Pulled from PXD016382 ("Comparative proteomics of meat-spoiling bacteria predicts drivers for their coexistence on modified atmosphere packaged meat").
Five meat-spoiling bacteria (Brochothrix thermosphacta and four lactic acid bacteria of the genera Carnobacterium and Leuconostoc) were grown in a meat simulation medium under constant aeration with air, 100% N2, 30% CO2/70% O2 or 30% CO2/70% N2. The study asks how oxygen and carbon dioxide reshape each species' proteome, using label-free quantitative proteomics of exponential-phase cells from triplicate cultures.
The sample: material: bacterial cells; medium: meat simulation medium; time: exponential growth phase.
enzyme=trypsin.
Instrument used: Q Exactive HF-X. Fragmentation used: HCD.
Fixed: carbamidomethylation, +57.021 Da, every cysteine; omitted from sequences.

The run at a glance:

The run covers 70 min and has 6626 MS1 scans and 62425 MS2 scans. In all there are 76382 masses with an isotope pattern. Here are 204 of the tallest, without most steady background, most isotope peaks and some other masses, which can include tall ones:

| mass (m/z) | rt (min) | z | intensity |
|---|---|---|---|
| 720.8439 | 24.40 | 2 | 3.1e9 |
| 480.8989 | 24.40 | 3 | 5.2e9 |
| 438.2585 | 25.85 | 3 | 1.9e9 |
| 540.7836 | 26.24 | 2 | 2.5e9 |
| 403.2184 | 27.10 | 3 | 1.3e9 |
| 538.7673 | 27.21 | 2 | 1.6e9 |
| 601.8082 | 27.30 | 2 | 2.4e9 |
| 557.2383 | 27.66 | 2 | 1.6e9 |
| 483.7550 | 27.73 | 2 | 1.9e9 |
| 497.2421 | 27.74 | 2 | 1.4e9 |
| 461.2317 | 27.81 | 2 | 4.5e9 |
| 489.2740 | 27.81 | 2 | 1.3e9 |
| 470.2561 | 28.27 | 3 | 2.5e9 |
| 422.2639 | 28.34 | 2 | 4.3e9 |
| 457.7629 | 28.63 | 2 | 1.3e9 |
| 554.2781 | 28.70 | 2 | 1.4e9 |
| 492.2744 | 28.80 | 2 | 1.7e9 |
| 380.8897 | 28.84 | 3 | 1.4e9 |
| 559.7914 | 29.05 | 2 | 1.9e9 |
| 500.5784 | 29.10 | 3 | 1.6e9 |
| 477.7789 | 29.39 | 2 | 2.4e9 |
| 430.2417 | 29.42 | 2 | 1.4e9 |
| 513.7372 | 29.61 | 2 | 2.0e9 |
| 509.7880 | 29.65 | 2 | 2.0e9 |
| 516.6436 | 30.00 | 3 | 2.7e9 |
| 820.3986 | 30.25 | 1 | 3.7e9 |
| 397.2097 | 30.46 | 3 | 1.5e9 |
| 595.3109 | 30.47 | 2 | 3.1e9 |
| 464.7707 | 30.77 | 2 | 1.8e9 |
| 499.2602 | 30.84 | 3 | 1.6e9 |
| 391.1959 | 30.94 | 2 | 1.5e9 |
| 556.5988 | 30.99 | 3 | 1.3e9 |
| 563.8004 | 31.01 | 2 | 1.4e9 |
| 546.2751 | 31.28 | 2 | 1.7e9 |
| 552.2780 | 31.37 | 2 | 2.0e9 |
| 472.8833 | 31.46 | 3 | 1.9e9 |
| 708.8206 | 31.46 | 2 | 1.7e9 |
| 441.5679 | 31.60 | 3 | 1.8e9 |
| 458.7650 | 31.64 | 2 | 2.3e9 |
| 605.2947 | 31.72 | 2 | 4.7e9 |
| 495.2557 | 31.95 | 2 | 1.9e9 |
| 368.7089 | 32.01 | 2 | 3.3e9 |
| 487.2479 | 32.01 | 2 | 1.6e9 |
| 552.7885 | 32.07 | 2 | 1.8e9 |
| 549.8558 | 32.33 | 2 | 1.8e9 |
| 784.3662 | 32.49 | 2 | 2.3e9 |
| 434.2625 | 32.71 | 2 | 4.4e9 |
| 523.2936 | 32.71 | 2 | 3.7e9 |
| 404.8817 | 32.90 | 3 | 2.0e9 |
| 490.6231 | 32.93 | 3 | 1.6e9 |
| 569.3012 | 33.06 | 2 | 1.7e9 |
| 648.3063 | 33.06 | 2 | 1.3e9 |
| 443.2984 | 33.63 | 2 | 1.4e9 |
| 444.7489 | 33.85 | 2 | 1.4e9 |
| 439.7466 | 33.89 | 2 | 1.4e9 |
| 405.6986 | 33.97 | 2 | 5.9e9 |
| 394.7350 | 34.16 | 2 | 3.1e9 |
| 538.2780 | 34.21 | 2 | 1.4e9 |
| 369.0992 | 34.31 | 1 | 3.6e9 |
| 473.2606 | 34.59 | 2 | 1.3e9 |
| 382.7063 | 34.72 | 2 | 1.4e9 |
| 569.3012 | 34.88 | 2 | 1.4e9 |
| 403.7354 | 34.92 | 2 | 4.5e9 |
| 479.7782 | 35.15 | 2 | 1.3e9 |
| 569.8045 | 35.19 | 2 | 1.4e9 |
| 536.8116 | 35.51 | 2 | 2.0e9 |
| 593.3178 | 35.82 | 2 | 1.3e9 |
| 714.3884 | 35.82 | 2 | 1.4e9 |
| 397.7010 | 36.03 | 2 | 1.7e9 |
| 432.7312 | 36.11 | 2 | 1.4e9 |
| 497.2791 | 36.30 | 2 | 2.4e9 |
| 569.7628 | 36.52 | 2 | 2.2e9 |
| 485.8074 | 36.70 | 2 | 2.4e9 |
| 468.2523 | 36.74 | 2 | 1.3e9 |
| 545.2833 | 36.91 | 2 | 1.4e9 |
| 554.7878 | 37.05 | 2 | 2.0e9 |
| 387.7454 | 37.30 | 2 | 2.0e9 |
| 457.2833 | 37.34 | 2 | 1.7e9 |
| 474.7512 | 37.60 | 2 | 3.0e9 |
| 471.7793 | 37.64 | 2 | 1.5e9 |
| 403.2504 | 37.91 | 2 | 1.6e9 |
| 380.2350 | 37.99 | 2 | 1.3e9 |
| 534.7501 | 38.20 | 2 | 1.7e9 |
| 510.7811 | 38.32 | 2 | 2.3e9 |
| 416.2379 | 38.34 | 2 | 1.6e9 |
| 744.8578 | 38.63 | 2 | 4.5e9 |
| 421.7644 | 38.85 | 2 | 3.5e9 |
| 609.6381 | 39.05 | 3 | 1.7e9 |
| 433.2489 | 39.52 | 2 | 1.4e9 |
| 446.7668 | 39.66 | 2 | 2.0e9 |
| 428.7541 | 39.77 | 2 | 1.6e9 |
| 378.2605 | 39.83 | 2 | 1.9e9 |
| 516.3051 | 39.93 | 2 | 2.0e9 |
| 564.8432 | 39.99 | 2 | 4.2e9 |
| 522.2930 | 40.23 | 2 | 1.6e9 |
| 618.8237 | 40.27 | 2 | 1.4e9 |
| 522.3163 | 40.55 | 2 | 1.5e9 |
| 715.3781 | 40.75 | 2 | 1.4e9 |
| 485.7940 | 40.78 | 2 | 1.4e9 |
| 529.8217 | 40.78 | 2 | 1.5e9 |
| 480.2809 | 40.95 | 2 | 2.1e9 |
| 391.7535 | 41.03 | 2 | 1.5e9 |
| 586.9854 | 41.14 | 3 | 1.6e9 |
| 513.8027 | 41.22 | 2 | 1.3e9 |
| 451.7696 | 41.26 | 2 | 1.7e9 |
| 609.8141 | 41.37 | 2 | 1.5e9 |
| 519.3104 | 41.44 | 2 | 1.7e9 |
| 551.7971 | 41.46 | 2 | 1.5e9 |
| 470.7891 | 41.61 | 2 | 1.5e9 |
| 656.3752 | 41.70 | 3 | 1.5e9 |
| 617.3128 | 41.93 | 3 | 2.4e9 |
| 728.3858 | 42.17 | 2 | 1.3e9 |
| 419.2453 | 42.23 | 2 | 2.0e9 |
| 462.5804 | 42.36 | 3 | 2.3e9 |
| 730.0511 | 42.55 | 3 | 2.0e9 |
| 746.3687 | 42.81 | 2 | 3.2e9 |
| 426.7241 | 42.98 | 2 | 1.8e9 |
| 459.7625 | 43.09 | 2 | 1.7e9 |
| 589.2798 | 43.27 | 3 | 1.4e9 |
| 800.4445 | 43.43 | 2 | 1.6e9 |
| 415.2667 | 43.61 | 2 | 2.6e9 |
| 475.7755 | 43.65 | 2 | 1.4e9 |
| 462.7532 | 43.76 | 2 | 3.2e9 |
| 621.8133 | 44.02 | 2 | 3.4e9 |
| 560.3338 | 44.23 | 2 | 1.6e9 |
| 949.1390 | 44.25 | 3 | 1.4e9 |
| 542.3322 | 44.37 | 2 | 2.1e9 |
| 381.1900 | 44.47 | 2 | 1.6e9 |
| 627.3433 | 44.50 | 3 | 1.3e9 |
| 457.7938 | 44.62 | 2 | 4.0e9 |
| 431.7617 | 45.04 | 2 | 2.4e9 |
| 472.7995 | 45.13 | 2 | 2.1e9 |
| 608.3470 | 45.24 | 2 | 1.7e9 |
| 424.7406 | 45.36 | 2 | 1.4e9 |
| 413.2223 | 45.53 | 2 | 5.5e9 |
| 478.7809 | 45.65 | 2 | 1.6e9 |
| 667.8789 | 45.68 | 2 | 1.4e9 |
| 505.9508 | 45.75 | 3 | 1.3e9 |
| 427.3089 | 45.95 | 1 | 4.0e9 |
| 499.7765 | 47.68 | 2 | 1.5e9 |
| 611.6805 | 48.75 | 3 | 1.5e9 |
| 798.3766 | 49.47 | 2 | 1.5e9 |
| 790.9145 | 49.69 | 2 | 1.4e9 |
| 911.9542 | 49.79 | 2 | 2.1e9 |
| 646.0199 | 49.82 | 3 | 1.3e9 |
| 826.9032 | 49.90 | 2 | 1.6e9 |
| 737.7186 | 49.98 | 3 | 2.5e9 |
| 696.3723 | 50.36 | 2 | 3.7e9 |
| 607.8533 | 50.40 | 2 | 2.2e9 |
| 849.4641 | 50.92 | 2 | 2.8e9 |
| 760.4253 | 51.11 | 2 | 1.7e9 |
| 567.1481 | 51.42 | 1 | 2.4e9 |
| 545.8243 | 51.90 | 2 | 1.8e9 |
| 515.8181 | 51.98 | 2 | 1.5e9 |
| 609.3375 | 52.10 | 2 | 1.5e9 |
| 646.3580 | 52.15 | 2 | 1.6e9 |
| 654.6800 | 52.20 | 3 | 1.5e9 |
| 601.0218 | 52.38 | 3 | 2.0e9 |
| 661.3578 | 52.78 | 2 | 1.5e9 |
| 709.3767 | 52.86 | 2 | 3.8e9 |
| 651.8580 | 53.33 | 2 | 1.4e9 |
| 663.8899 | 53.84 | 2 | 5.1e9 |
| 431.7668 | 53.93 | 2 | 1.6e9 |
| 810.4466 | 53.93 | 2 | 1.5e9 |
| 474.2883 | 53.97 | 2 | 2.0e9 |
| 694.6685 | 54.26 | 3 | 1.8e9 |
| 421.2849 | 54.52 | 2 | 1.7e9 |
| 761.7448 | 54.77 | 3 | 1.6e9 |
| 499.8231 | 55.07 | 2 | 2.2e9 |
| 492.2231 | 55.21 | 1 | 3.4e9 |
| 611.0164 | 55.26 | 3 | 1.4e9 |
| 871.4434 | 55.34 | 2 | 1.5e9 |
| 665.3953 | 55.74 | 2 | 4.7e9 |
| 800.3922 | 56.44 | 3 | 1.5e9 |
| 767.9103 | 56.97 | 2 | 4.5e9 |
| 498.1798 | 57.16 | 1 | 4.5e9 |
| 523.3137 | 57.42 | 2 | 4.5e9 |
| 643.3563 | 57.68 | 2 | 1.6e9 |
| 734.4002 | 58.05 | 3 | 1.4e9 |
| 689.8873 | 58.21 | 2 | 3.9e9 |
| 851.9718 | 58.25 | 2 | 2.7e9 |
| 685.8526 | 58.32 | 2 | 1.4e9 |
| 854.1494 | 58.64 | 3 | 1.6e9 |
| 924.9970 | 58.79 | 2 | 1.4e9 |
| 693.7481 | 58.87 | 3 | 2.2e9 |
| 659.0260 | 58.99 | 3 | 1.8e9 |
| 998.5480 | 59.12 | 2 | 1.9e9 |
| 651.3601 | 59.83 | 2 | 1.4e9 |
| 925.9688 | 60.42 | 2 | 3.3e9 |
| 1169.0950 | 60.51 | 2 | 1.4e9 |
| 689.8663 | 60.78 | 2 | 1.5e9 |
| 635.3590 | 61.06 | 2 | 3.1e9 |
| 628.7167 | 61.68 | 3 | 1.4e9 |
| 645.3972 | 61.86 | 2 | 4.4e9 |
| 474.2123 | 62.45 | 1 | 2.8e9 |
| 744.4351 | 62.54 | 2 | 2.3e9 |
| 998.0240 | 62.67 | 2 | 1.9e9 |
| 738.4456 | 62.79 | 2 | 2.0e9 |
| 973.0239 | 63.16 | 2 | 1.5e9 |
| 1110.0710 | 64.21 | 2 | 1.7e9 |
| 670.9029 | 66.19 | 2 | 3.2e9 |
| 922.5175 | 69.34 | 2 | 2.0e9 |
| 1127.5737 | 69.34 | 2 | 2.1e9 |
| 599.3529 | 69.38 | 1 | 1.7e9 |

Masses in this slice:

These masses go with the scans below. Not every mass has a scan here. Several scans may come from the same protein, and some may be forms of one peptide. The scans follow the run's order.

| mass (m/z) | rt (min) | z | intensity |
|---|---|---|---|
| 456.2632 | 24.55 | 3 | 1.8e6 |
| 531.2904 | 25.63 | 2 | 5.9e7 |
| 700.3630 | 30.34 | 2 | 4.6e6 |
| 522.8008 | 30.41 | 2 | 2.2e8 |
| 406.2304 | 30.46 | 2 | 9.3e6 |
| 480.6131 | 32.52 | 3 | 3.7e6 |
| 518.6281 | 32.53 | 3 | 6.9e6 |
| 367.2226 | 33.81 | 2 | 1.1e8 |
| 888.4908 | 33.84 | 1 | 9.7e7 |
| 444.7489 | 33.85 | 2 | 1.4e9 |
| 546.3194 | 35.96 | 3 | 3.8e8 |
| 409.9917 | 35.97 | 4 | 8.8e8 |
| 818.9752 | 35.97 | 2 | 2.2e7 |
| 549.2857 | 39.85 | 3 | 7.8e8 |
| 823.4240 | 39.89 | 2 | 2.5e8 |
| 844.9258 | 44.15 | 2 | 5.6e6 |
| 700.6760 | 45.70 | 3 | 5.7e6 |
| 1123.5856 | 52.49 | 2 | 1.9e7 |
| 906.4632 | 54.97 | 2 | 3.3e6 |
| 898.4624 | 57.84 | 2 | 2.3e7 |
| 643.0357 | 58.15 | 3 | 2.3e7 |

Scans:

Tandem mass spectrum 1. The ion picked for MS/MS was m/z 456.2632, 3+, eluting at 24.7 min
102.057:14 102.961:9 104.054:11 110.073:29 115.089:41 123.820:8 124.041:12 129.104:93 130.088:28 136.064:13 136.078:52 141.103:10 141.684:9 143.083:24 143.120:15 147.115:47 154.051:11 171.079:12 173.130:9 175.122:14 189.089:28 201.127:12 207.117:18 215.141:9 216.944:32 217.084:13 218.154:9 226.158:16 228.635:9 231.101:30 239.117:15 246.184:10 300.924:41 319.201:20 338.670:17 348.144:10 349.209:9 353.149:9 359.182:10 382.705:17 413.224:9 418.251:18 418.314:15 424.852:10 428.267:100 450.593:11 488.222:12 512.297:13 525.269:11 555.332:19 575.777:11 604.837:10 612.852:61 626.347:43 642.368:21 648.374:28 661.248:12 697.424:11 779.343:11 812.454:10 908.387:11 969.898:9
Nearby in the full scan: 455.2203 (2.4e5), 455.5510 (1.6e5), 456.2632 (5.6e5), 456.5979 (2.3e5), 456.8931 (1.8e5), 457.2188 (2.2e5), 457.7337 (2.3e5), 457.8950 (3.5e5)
Fragment assignments:
147.12: y1 +K
218.15: y2 +A
319.20: y3 +T
228.64: y4 2+ +H
555.33: y5 +V
642.37: y6 +S
612.85: y11 2+
648.37: y12 2+ +A
143.08: b2 +AA
413.22: b4 +NR
207.12: b4 2+
512.30: b5 +V
626.35: b6 +N
812.45: b8 +VS
129.10: y1-H2O
130.09: y1-NH3
201.13: y2-NH3
239.12: b3-H2O
115.09: a2
450.59: prec-NH3 3+
110.07: imm. H
Interpretation: AANRVNVSVHTAK
Match probability: 99%

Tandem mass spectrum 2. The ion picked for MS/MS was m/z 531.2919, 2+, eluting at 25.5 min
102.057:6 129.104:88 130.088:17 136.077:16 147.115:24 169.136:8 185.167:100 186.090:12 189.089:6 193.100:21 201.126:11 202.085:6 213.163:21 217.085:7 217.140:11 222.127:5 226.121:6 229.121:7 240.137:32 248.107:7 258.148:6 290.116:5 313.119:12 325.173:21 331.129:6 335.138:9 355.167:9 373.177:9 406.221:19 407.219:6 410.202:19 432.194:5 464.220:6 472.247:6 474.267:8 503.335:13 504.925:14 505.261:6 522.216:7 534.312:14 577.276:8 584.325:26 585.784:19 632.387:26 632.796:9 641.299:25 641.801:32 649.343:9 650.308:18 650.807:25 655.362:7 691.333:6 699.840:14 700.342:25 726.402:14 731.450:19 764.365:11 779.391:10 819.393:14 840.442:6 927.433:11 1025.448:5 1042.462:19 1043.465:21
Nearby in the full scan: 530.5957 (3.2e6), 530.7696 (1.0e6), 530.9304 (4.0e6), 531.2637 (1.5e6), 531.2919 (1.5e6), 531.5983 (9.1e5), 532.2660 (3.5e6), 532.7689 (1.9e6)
Fragment assignments:
147.12: y1 +K
503.34: y4 +SLR
632.39: y5 +E
731.45: y6 +V
474.27: y8 2+ +SE
202.09: b3 +GGS
331.13: b4 +E
129.10: y1-H2O
130.09: y1-NH3
313.12: b4-H2O
102.06: imm. E
Interpretation: GGSEVESLRK
Match probability: 90%

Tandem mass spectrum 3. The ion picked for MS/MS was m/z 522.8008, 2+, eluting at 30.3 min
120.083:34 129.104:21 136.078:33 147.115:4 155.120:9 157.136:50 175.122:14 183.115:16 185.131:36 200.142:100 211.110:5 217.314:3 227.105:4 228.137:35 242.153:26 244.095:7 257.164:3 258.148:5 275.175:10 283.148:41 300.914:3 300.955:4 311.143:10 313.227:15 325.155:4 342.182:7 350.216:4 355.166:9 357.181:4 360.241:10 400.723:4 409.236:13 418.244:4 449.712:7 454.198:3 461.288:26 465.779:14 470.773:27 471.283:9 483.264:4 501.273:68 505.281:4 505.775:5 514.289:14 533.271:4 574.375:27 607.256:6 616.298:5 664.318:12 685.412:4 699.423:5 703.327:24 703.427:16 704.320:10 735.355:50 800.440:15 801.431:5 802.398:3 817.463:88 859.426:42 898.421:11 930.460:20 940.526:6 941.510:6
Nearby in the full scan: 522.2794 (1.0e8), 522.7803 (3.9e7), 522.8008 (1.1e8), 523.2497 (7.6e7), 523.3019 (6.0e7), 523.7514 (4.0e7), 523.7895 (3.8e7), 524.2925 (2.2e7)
Fragment assignments:
175.12: y1 +R
360.24: y3 +GK
461.29: y4 +T
574.38: y5 +L
817.46: y7 +NE
409.24: y7 2+
465.78: y8 2+ +L
228.14: b2 +NL
342.18: b3 +N
685.41: y6-H2O
800.44: y7-NH3
400.72: y7-NH3 2+
211.11: b2-NH3
325.16: b3-NH3
454.20: b4-NH3
200.14: a2
514.29: prec-NH3 2+
357.18: internal LNE
Interpretation: NLNELTGKR
Match probability: 99%
Apparently also in the isolation window: LAGVSDPEQK [z=2] - y1 147.12, b2 185.13, b3 242.15, y2 275.18, y4 501.27, y5 616.30, y8 859.43, y9 930.46

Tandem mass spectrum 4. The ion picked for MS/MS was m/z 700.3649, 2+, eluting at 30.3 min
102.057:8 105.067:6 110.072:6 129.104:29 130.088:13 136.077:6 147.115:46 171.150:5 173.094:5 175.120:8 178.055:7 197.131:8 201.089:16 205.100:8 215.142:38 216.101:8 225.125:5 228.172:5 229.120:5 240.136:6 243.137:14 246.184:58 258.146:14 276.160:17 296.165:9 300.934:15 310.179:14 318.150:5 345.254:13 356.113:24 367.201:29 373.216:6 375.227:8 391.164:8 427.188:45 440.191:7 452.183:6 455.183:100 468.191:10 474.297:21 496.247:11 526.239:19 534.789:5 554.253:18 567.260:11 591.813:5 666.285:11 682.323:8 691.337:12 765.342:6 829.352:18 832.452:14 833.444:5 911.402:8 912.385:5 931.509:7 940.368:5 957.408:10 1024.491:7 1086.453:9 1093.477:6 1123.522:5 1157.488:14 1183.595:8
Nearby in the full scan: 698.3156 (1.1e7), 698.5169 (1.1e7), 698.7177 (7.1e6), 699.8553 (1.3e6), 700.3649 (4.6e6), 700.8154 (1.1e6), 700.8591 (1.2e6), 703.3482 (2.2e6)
Fragment assignments:
147.12: y1 +K
276.16: y2 +E
375.23: y3 +V
832.45: y7
931.51: y8 +V
534.79: y9 2+ +H
591.81: y10 2+ +N
468.19: b4
567.26: b5 +V
911.40: b8 +TNE
1024.49: b9 +L
129.10: y1-H2O
130.09: y1-NH3
258.15: y2-H2O
691.34: prec-NH3 2+
102.06: imm. E
110.07: imm. H
Interpretation: SENHVTNELVEK selected as M+1
Match probability: 90%

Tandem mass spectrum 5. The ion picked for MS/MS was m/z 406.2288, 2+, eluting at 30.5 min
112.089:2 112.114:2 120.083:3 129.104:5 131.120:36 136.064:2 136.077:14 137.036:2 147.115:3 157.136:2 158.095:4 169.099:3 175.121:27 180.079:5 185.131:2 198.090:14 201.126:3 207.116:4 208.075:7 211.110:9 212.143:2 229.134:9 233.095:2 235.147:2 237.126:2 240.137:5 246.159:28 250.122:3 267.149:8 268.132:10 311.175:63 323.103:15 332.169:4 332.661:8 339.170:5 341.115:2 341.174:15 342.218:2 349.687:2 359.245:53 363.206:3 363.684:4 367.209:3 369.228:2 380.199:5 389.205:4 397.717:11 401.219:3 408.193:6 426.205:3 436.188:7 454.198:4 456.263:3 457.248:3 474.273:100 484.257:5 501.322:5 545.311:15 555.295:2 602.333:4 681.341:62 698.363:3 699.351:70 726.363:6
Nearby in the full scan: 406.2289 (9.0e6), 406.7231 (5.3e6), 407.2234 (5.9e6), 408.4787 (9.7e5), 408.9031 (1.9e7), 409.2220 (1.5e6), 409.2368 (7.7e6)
Fragment assignments: -
Interpretation: unknown

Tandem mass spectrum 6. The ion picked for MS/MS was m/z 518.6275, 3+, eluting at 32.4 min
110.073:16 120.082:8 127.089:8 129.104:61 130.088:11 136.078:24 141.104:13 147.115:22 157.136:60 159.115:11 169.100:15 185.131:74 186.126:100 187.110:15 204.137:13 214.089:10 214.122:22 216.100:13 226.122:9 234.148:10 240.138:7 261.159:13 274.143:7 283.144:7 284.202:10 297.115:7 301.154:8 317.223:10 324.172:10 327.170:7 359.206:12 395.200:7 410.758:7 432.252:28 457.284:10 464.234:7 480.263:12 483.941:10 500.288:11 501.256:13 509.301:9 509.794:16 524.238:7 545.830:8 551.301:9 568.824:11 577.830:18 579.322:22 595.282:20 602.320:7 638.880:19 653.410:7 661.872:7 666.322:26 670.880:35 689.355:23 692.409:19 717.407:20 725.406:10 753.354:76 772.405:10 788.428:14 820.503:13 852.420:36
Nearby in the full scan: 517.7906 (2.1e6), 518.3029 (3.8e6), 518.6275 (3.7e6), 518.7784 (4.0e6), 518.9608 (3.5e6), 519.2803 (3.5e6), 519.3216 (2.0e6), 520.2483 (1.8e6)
Fragment assignments:
147.12: y1 +K
204.14: y2 +G
317.22: y3 +I
159.12: y3 2+
717.41: y7
359.21: y7 2+
509.30: y10 2+ +TAK
577.83: y11 2+ +H
670.88: y13 2+ +SV
214.12: b2 +NV
301.15: b3 +S
129.10: y1-H2O
130.09: y1-NH3
187.11: y2-NH3
653.41: y7-CH4SO
545.83: y11-CH4SO 2+
568.82: y11-H2O 2+
638.88: y13-CH4SO 2+
661.87: y13-H2O 2+
283.14: b3-H2O
186.13: a2
324.17: internal SVH
110.07: imm. H
Interpretation: NVSVHTAKPGM(ox)VIGK
Match probability: 85%
Other contenders: NVSVHTAKP(ox)GMVIGK - 15%
The site of the modification is ambiguous.

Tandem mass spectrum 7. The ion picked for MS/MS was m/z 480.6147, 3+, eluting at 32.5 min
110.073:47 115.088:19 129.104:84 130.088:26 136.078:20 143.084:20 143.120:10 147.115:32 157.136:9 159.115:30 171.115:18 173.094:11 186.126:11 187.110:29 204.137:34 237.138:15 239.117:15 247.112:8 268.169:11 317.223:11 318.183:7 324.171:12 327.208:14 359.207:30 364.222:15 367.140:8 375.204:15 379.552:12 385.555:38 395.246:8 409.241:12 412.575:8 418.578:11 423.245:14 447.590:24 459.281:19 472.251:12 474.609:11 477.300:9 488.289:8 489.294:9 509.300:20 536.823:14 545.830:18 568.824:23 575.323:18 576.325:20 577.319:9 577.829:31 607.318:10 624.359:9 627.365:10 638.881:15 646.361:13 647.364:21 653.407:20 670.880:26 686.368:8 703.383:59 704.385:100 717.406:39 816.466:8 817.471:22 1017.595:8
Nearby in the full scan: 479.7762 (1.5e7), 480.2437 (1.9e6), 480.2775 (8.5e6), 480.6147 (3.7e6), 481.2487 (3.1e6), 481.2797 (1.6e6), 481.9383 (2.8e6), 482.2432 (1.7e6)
Relative to scan 6, the neutral mass is about 114.04 Da lighter. The peaks in common include scan 6's y2, y3, y3 2+, y7, y7 2+, y10 2+, y11 2+ and y13 2+. Moved by the same mass: that scan's b3 to 187.11 (b2 here).
Fragment assignments:
147.12: y1 +K
204.14: y2 +G
317.22: y3 +I
159.12: y3 2+
717.41: y7
359.21: y7 2+
1017.60: y10 +TAK
509.30: y10 2+
577.83: y11 2+ +H
385.56: y11 3+
627.37: y12 2+ +V
418.58: y12 3+
670.88: y13 2+ +S
447.59: y13 3+
187.11: b2 +VS
423.25: b4 +VH
647.36: b13 2+
129.10: y1-H2O
130.09: y1-NH3
186.13: y2-H2O
653.41: y7-CH4SO
327.21: y7-CH4SO 2+
477.30: y10-CH4SO 2+
545.83: y11-CH4SO 2+
568.82: y11-H2O 2+
638.88: y13-CH4SO 2+
268.17: b3-H2O
577.32: b6-H2O
395.25: a4
459.28: prec-CH4SO 3+
474.61: prec-H2O 3+
324.17: internal SVH
110.07: imm. H
Interpretation: VSVHTAKPGM(ox)VIGK
Match probability: 85%
Other contenders: VSVHTAKP(ox)GMVIGK - 15%
The site of the modification is ambiguous.

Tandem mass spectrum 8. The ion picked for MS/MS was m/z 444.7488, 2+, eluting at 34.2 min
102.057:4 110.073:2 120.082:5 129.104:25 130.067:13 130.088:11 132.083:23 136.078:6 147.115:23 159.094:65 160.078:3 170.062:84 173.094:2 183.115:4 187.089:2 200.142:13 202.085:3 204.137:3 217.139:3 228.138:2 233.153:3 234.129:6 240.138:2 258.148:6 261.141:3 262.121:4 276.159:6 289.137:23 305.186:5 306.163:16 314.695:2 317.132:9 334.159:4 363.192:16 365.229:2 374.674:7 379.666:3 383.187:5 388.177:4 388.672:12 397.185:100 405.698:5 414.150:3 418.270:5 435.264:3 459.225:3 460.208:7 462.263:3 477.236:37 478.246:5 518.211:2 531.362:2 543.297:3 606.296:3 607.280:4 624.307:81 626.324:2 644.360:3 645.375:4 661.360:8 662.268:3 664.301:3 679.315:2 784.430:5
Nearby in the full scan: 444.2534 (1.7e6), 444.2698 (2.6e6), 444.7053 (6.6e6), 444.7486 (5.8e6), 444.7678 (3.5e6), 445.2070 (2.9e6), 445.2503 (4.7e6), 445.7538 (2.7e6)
Relative to scan 3, the neutral mass is about 156.10 Da lighter. The peaks in common include scan 3's b2. Shifted by that mass: that scan's y3 to 204.14 (y2 here), y4 to 305.19 (y3 here), y5 to 418.27 (y4 here), y7 to 661.36 (y6 here).
Fragment assignments:
147.12: y1 +K
204.14: y2 +G
305.19: y3 +T
418.27: y4 +L
661.36: y6 +NE
228.14: b2 +NL
129.10: y1-H2O
130.09: y1-NH3
200.14: a2
102.06: imm. E
Interpretation: NLNELTGK
Match probability: 90%

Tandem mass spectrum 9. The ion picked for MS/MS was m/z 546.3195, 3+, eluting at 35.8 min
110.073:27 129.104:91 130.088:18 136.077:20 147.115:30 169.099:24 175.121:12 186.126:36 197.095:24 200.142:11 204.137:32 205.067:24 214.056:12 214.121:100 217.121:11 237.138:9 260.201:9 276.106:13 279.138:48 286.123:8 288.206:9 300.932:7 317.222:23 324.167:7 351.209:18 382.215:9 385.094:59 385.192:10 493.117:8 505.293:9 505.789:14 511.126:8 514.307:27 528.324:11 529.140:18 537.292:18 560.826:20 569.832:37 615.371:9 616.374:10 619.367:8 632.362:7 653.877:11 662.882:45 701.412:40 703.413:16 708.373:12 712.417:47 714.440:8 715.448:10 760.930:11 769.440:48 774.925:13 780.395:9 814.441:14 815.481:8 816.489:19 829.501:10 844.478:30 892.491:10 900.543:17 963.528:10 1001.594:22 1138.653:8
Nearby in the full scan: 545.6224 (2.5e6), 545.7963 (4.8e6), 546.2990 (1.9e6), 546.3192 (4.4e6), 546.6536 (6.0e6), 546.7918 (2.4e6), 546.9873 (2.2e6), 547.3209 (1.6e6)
Compared with scan 6, the neutral mass is about 83.08 Da heavier. Shared peaks include scan 6's y1, y2 and y3. Shifted by that mass, divided by the ion's charge: that scan's y11 2+ to 619.37 (y12 2+ here), y13 2+ to 712.42 (y14 2+ here).
Fragment assignments:
147.12: y1 +K
204.14: y2 +G
317.22: y3 +I
701.41: y7
351.21: y7 2+
829.50: y8 +K
900.54: y9 +A
1001.59: y10 +T
1138.65: y11 +H
569.83: y11 2+
619.37: y12 2+ +V
662.88: y13 2+ +S
712.42: y14 2+ +V
769.44: y15 2+ +N
214.12: b2 +VN
129.10: y1-H2O
130.09: y1-NH3
560.83: y11-H2O 2+
653.88: y13-H2O 2+
703.41: y14-H2O 2+
760.93: y15-NH3 2+
197.10: b2-NH3
382.22: b4-H2O
186.13: a2
200.14: internal AK
237.14: internal VH
385.19: internal PGMV
110.07: imm. H
Interpretation: VNVSVHTAKPGMVIGK
Match probability: 99%

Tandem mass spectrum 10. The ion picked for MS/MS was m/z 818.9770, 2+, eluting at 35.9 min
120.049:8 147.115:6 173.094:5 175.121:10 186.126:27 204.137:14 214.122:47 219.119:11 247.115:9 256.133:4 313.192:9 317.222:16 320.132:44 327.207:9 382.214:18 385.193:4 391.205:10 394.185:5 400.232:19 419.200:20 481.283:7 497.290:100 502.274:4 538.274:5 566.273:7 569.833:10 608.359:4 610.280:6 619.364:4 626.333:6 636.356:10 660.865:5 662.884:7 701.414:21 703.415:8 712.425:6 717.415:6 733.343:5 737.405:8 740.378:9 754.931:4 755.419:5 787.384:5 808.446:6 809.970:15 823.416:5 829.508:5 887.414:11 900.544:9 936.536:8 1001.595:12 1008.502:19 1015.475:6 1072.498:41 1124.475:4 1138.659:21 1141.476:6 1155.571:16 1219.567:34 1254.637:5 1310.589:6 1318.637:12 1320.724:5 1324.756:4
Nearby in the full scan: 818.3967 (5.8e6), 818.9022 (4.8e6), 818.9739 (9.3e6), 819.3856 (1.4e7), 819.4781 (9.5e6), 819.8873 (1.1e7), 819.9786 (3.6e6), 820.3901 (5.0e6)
The same neutral mass as scan 9, in a different charge state and at about the same time. Shared peaks include that scan's y8, y9, y10, y11, y11 2+, y12 2+, y13 2+ and y14 2+.
Fragment assignments:
147.12: y1 +K
204.14: y2 +G
317.22: y3 +I
701.41: y7
829.51: y8 +K
900.54: y9 +A
1001.60: y10 +T
1138.66: y11 +H
569.83: y11 2+
619.36: y12 2+ +V
1324.76: y13 +S
662.88: y13 2+
712.43: y14 2+ +V
214.12: b2 +VN
313.19: b3 +V
636.36: b6 +SVH
737.41: b7 +T
808.45: b8 +A
936.54: b9 +K
1320.72: b13
660.87: b13 2+
717.42: b14 2+ +I
703.42: y14-H2O 2+
382.21: b4-H2O
481.28: b5-H2O
186.13: a2
608.36: a6
809.97: prec-H2O 2+
385.19: internal PGMV
Interpretation: VNVSVHTAKPGMVIGK
Match probability: 99%
Apparently also in the isolation window: TAM(ox)VFGQM(ox)NEPPGAR [z=2] - b2 173.09, y1 175.12, b3 320.13, y4 400.23, b4 419.20, y5 497.29, b5 566.27, y6 626.33, y7 740.38, y8 887.41, y9 1015.48, y10 1072.50, b10 1141.48, y11 1219.57, y12 1318.64

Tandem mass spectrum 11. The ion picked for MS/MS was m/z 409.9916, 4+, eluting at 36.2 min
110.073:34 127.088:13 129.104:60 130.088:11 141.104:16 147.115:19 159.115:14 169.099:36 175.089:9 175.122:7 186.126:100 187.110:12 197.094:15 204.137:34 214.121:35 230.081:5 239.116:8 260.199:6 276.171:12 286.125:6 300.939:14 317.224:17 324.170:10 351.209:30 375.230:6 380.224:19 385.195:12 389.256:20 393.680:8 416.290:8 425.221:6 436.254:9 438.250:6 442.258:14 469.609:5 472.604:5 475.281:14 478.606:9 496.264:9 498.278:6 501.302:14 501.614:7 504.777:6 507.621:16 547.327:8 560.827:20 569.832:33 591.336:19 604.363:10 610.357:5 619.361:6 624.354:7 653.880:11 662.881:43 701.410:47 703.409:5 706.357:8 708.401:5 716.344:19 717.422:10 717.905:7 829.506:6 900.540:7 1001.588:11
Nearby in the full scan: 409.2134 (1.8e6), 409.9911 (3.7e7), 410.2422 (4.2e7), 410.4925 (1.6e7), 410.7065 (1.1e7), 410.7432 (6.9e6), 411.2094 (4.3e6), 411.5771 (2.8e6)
Same neutral mass as scan 9, in a different charge state and at about the same time. Shared peaks include that scan's y7, y7 2+, y8, y9, y10, y11 2+, y12 2+ and y13 2+.
Fragment assignments:
147.12: y1 +K
204.14: y2 +G
317.22: y3 +I
159.12: y3 2+
416.29: y4 +V
547.33: y5 +M
604.36: y6 +G
701.41: y7 +P
351.21: y7 2+
829.51: y8 +K
900.54: y9 +A
1001.59: y10 +T
501.30: y10 2+
569.83: y11 2+ +H
380.22: y11 3+
619.36: y12 2+ +V
662.88: y13 2+ +S
442.26: y13 3+
475.28: y14 3+ +V
214.12: b2 +VN
478.61: b14 3+
129.10: y1-H2O
130.09: y1-NH3
187.11: y2-NH3
560.83: y11-H2O 2+
610.36: y12-H2O 2+
653.88: y13-H2O 2+
703.41: y14-H2O 2+
197.09: b2-NH3
708.40: b14-H2O 2+
186.13: a2
239.12: internal HT
286.13: internal PGM
324.17: internal SVH
385.20: internal PGMV
425.22: internal SVHT
438.25: internal HTAK
498.28: internal PGMVI
110.07: imm. H
Interpretation: VNVSVHTAKPGMVIGK
Match probability: 99%

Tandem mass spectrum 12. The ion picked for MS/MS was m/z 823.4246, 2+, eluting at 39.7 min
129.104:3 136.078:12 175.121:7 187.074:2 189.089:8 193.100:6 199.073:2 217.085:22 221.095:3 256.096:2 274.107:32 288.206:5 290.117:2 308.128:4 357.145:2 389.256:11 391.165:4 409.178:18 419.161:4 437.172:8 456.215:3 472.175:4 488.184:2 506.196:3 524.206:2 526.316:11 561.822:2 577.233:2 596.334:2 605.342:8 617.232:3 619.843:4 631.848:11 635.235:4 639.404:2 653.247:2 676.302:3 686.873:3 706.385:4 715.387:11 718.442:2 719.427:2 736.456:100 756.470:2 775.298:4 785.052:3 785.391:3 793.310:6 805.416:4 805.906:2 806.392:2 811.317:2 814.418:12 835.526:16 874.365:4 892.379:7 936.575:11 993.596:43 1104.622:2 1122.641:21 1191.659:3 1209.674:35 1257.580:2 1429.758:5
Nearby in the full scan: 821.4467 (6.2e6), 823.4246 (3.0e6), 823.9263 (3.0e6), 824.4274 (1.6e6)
Fragment assignments:
175.12: y1 +R
288.21: y2 +L
389.26: y3 +T
526.32: y4 +H
639.40: y5 +L
736.46: y6 +P
835.53: y7 +V
936.58: y8 +T
993.60: y9 +G
1122.64: y10 +E
561.82: y10 2+
1209.67: y11 +S
605.34: y11 2+
686.87: y12 2+ +Y
1429.76: y13 +G
715.39: y13 2+
217.09: b2 +SE
274.11: b3 +G
437.17: b4 +Y
524.21: b5 +S
653.25: b6 +E
811.32: b8 +GT
1257.58: b12
718.44: y6-H2O
719.43: y6-NH3
1104.62: y10-H2O
1191.66: y11-H2O
596.33: y11-H2O 2+
706.39: y13-H2O 2+
199.07: b2-H2O
256.10: b3-H2O
419.16: b4-H2O
506.20: b5-H2O
635.24: b6-H2O
793.31: b8-H2O
892.38: b9-H2O
189.09: a2
409.18: a4
814.42: prec-H2O 2+
187.07: internal EG
193.10: internal GY-CO
221.10: internal GY
290.12: internal GYS-H2O
308.13: internal GYS
136.08: imm. Y
Interpretation: SEGYSEGTVPLHTLR
Match probability: 99%

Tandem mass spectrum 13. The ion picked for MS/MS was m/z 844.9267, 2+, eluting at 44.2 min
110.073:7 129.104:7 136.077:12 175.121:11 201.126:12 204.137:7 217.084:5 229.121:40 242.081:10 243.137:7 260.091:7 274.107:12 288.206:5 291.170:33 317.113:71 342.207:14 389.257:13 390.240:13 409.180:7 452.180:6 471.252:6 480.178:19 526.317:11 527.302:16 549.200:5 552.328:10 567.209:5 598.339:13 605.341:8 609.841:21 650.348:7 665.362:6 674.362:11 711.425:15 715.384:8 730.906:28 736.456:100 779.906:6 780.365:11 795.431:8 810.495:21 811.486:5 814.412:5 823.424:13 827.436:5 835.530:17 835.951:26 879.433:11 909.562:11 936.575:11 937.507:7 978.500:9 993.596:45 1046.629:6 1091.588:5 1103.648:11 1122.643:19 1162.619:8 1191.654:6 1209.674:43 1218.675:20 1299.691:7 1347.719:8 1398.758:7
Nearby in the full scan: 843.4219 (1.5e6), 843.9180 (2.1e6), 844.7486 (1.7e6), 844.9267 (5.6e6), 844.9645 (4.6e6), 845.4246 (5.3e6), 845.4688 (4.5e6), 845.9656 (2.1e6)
Against scan 12, the neutral mass is about 43.00 Da heavier. The peaks in common include that scan's y6, y7, y8, y9, y10, y11, y11 2+ and y13 2+. Moved by the same mass: that scan's b2 to 260.09, b3 to 317.11, b4 to 480.18, b5 to 567.21.
Fragment assignments:
175.12: y1 +R
288.21: y2 +L
389.26: y3 +T
526.32: y4 +H
736.46: y6 +PL
835.53: y7 +V
936.58: y8 +T
993.60: y9 +G
1122.64: y10 +E
1209.67: y11 +S
605.34: y11 2+
715.38: y13 2+ +GY
779.91: y14 2+ +E
260.09: b2 +(carb)-SE
317.11: b3 +G
480.18: b4 +Y
567.21: b5 +S
1191.65: y11-H2O
242.08: b2-H2O
549.20: b5-H2O
452.18: a4
201.13: internal TV
217.08: internal SE
274.11: internal SEG
110.07: imm. H
136.08: imm. Y
Interpretation: (carb)-SEGYSEGTVPLHTLR
Match probability: 90%

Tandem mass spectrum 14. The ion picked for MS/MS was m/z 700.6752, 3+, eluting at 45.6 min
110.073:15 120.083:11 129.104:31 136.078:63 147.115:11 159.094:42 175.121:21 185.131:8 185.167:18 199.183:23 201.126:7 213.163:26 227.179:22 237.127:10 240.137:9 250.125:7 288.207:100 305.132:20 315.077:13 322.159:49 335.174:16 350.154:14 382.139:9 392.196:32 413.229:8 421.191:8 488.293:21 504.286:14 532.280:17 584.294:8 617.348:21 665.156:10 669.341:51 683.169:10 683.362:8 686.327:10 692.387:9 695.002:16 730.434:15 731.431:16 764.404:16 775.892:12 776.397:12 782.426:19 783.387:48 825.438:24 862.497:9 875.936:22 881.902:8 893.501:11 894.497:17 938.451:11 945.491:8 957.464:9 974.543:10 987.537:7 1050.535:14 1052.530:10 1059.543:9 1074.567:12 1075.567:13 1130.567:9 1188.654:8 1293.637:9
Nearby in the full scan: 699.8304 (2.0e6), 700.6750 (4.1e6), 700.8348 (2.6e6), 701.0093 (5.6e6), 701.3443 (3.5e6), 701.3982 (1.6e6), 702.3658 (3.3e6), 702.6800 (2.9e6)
Fragment assignments:
175.12: y1 +R
288.21: y2 +L
532.28: y4 +ED
669.34: y5 +H
335.17: y5 2+
782.43: y6 +L
945.49: y7 +Y
1059.54: y8 +N
1130.57: y9 +A
1293.64: y10 +Y
775.89: y12 2+ +KE
875.94: y14 2+ +AE
584.29: y14 3+
957.46: y15 2+ +Y
350.15: b2 +WY
421.19: b3 +A
322.16: a2
695.00: prec-NH3 3+
382.14: internal HED
110.07: imm. H
136.08: imm. Y
159.09: imm. W
776.40: y12 2+ 13C
Interpretation: WYAEKEYANYLHEDLR
Match probability: 99%

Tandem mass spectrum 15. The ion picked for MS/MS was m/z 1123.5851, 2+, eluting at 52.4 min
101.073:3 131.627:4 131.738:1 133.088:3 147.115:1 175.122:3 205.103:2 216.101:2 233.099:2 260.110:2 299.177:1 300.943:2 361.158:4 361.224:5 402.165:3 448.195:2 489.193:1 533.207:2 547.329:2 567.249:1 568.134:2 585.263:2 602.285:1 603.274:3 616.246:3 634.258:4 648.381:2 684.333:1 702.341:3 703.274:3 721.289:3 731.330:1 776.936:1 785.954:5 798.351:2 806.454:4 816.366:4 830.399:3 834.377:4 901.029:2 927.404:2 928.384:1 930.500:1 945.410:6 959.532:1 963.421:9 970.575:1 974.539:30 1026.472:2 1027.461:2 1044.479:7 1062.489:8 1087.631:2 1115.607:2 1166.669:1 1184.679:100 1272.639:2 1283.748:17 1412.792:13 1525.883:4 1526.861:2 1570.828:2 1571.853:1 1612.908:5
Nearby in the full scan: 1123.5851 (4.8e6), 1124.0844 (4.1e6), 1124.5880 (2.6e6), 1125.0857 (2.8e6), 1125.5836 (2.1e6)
Fragment assignments:
175.12: y1 +R
361.22: y3 +SV
547.33: y5 +SV
648.38: y6 +T
806.45: y8 +GT
974.54: y10 +PA
1087.63: y11 +L
1184.68: y12 +P
1283.75: y13 +V
1412.79: y14 +E
1525.88: y15 +L
1612.91: y16 +S
233.10: b2 +TM
361.16: b3 +Q
448.20: b4 +S
634.26: b6 +GE
721.29: b7 +S
834.38: b8 +L
963.42: b9 +E
1062.49: b10 +V
1272.64: b12 +PL
1166.67: y12-H2O
616.25: b6-H2O
703.27: b7-H2O
816.37: b8-H2O
945.41: b9-H2O
1044.48: b10-H2O
205.10: a2
216.10: internal QS
260.11: internal MQ
402.17: internal QSGE
101.07: imm. Q
Interpretation: TMQSGESLEVPLPAGTTSVSVR
Match probability: 99%

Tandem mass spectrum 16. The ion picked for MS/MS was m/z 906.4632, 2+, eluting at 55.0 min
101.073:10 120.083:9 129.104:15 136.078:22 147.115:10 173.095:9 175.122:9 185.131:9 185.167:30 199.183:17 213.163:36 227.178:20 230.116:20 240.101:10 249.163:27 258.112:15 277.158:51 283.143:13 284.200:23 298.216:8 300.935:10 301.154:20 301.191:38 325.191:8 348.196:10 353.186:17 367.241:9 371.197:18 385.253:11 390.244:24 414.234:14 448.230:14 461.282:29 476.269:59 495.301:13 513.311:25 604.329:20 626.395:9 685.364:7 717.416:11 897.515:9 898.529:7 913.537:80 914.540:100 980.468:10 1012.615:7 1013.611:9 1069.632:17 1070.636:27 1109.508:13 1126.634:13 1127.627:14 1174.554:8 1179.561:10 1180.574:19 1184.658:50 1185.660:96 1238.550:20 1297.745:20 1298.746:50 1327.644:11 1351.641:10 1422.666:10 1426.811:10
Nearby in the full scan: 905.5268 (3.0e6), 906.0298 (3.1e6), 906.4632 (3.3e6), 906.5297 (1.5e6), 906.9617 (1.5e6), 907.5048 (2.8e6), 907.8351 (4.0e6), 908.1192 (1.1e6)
Fragment assignments:
147.12: y1 +K
301.19: y3 +PG
448.23: y4 +M(ox)
980.47: y9
1109.51: y10 +E
1238.55: y11 +E
1351.64: y12 +I
1422.67: y13 +A
277.16: b2 +YL
390.24: b3 +I
461.28: b4 +A
129.10: y1-H2O
1174.55: y11-CH4SO
249.16: a2
298.22: internal LIA
120.08: imm. F
136.08: imm. Y
Interpretation: YLIAIEEGNFDVM(ox)PGK
Match probability: 99%
Apparently also in the isolation window: VIATQINGVPVIQPGFR [z=2] - y1 175.12, b2 213.16, b3 284.20, b4 385.25, y4 476.27, b5 513.31, y5 604.33, b6 626.40, y6 717.42, y8 913.54, y10 1069.63

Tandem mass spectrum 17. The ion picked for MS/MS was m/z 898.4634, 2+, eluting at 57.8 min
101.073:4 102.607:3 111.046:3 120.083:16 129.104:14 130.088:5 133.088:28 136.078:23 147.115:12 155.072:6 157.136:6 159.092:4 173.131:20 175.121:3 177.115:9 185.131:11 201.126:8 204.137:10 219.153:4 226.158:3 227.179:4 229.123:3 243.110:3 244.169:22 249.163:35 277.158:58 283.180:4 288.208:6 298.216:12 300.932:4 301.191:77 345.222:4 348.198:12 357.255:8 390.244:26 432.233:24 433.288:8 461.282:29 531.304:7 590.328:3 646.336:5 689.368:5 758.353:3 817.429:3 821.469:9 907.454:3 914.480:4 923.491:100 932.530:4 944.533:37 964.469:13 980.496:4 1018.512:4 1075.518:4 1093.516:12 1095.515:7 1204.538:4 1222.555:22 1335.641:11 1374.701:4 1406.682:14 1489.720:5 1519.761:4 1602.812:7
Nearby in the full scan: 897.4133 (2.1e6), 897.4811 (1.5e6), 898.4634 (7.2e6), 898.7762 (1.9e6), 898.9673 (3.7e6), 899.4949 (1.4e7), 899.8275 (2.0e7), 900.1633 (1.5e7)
Compared with scan 16, the neutral mass is about 16.00 Da lighter. Shared peaks include that scan's b2, b3, b4, y1 and y3. Moved by the same mass: scan 16's y4 to 432.23, y9 to 964.47, y10 to 1093.52, y11 to 1222.56, y12 to 1335.64.
Fragment assignments:
147.12: y1 +K
204.14: y2 +G
301.19: y3 +P
432.23: y4 +M
531.30: y5 +V
646.34: y6 +D
907.45: y8 +NF
964.47: y9 +G
1093.52: y10 +E
1222.56: y11 +E
1335.64: y12 +I
1406.68: y13 +A
1519.76: y14 +I
277.16: b2 +YL
390.24: b3 +I
461.28: b4 +A
129.10: y1-H2O
130.09: y1-NH3
283.18: y3-H2O
1204.54: y11-H2O
249.16: a2
433.29: a4
157.14: internal IA-CO
185.13: internal IA
227.18: internal LI
298.22: internal LIA
120.08: imm. F
136.08: imm. Y
Interpretation: YLIAIEEGNFDVMPGK
Match probability: 99%

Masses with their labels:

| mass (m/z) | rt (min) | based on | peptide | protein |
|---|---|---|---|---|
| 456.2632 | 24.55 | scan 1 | AANRVNVSVHTAK | rpsC |
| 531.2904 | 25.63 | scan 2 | GGSEVESLRK | rpsC |
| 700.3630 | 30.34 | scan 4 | SENHVTNELVEK selected as M+1 | Helix-turn-helix domain-containing protein (A0AAW9JXR2) |
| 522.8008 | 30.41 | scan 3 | NLNELTGKR | rpsC |
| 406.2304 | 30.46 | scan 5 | no label | - |
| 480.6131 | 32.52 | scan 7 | VSVHTAKPGM(ox)VIGK (site uncertain) | rpsC |
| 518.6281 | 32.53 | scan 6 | NVSVHTAKPGM(ox)VIGK (site uncertain) | rpsC |
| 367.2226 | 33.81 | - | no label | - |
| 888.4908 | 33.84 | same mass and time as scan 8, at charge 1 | NLNELTGK | rpsC |
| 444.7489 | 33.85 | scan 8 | NLNELTGK | rpsC |
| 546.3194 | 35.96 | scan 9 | VNVSVHTAKPGMVIGK | rpsC |
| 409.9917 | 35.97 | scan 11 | VNVSVHTAKPGMVIGK | rpsC |
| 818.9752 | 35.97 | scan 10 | VNVSVHTAKPGMVIGK | rpsC |
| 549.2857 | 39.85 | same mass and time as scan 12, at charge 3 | SEGYSEGTVPLHTLR | rpsC |
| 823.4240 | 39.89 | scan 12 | SEGYSEGTVPLHTLR | rpsC |
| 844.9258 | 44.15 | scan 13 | (carb)-SEGYSEGTVPLHTLR | rpsC |
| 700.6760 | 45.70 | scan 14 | WYAEKEYANYLHEDLR | rpsC |
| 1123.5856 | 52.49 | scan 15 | TMQSGESLEVPLPAGTTSVSVR | Helix-turn-helix domain-containing protein (A0AAW9JXR2) |
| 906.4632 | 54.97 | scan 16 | YLIAIEEGNFDVM(ox)PGK | Helix-turn-helix domain-containing protein (A0AAW9JXR2) |
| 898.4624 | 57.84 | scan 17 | YLIAIEEGNFDVMPGK | Helix-turn-helix domain-containing protein (A0AAW9JXR2) |
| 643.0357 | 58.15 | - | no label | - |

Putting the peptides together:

- Scans 1, 2, 3, 6, 7, 8, 9, 10, 11, 12, 13 and 14: 9 peptides of Small ribosomal subunit protein uS3 (rpsC, A0AAW9JXW7). These scans cover residues 22-37, 59-97 and 164-178 of its 218 residues.
- Scans 4, 15, 16 and 17: 3 peptides of Helix-turn-helix domain-containing protein (RAK27_06490, A0AAW9JXR2). These scans cover residues 32-47, 95-106 and 233-254 of its 294 residues.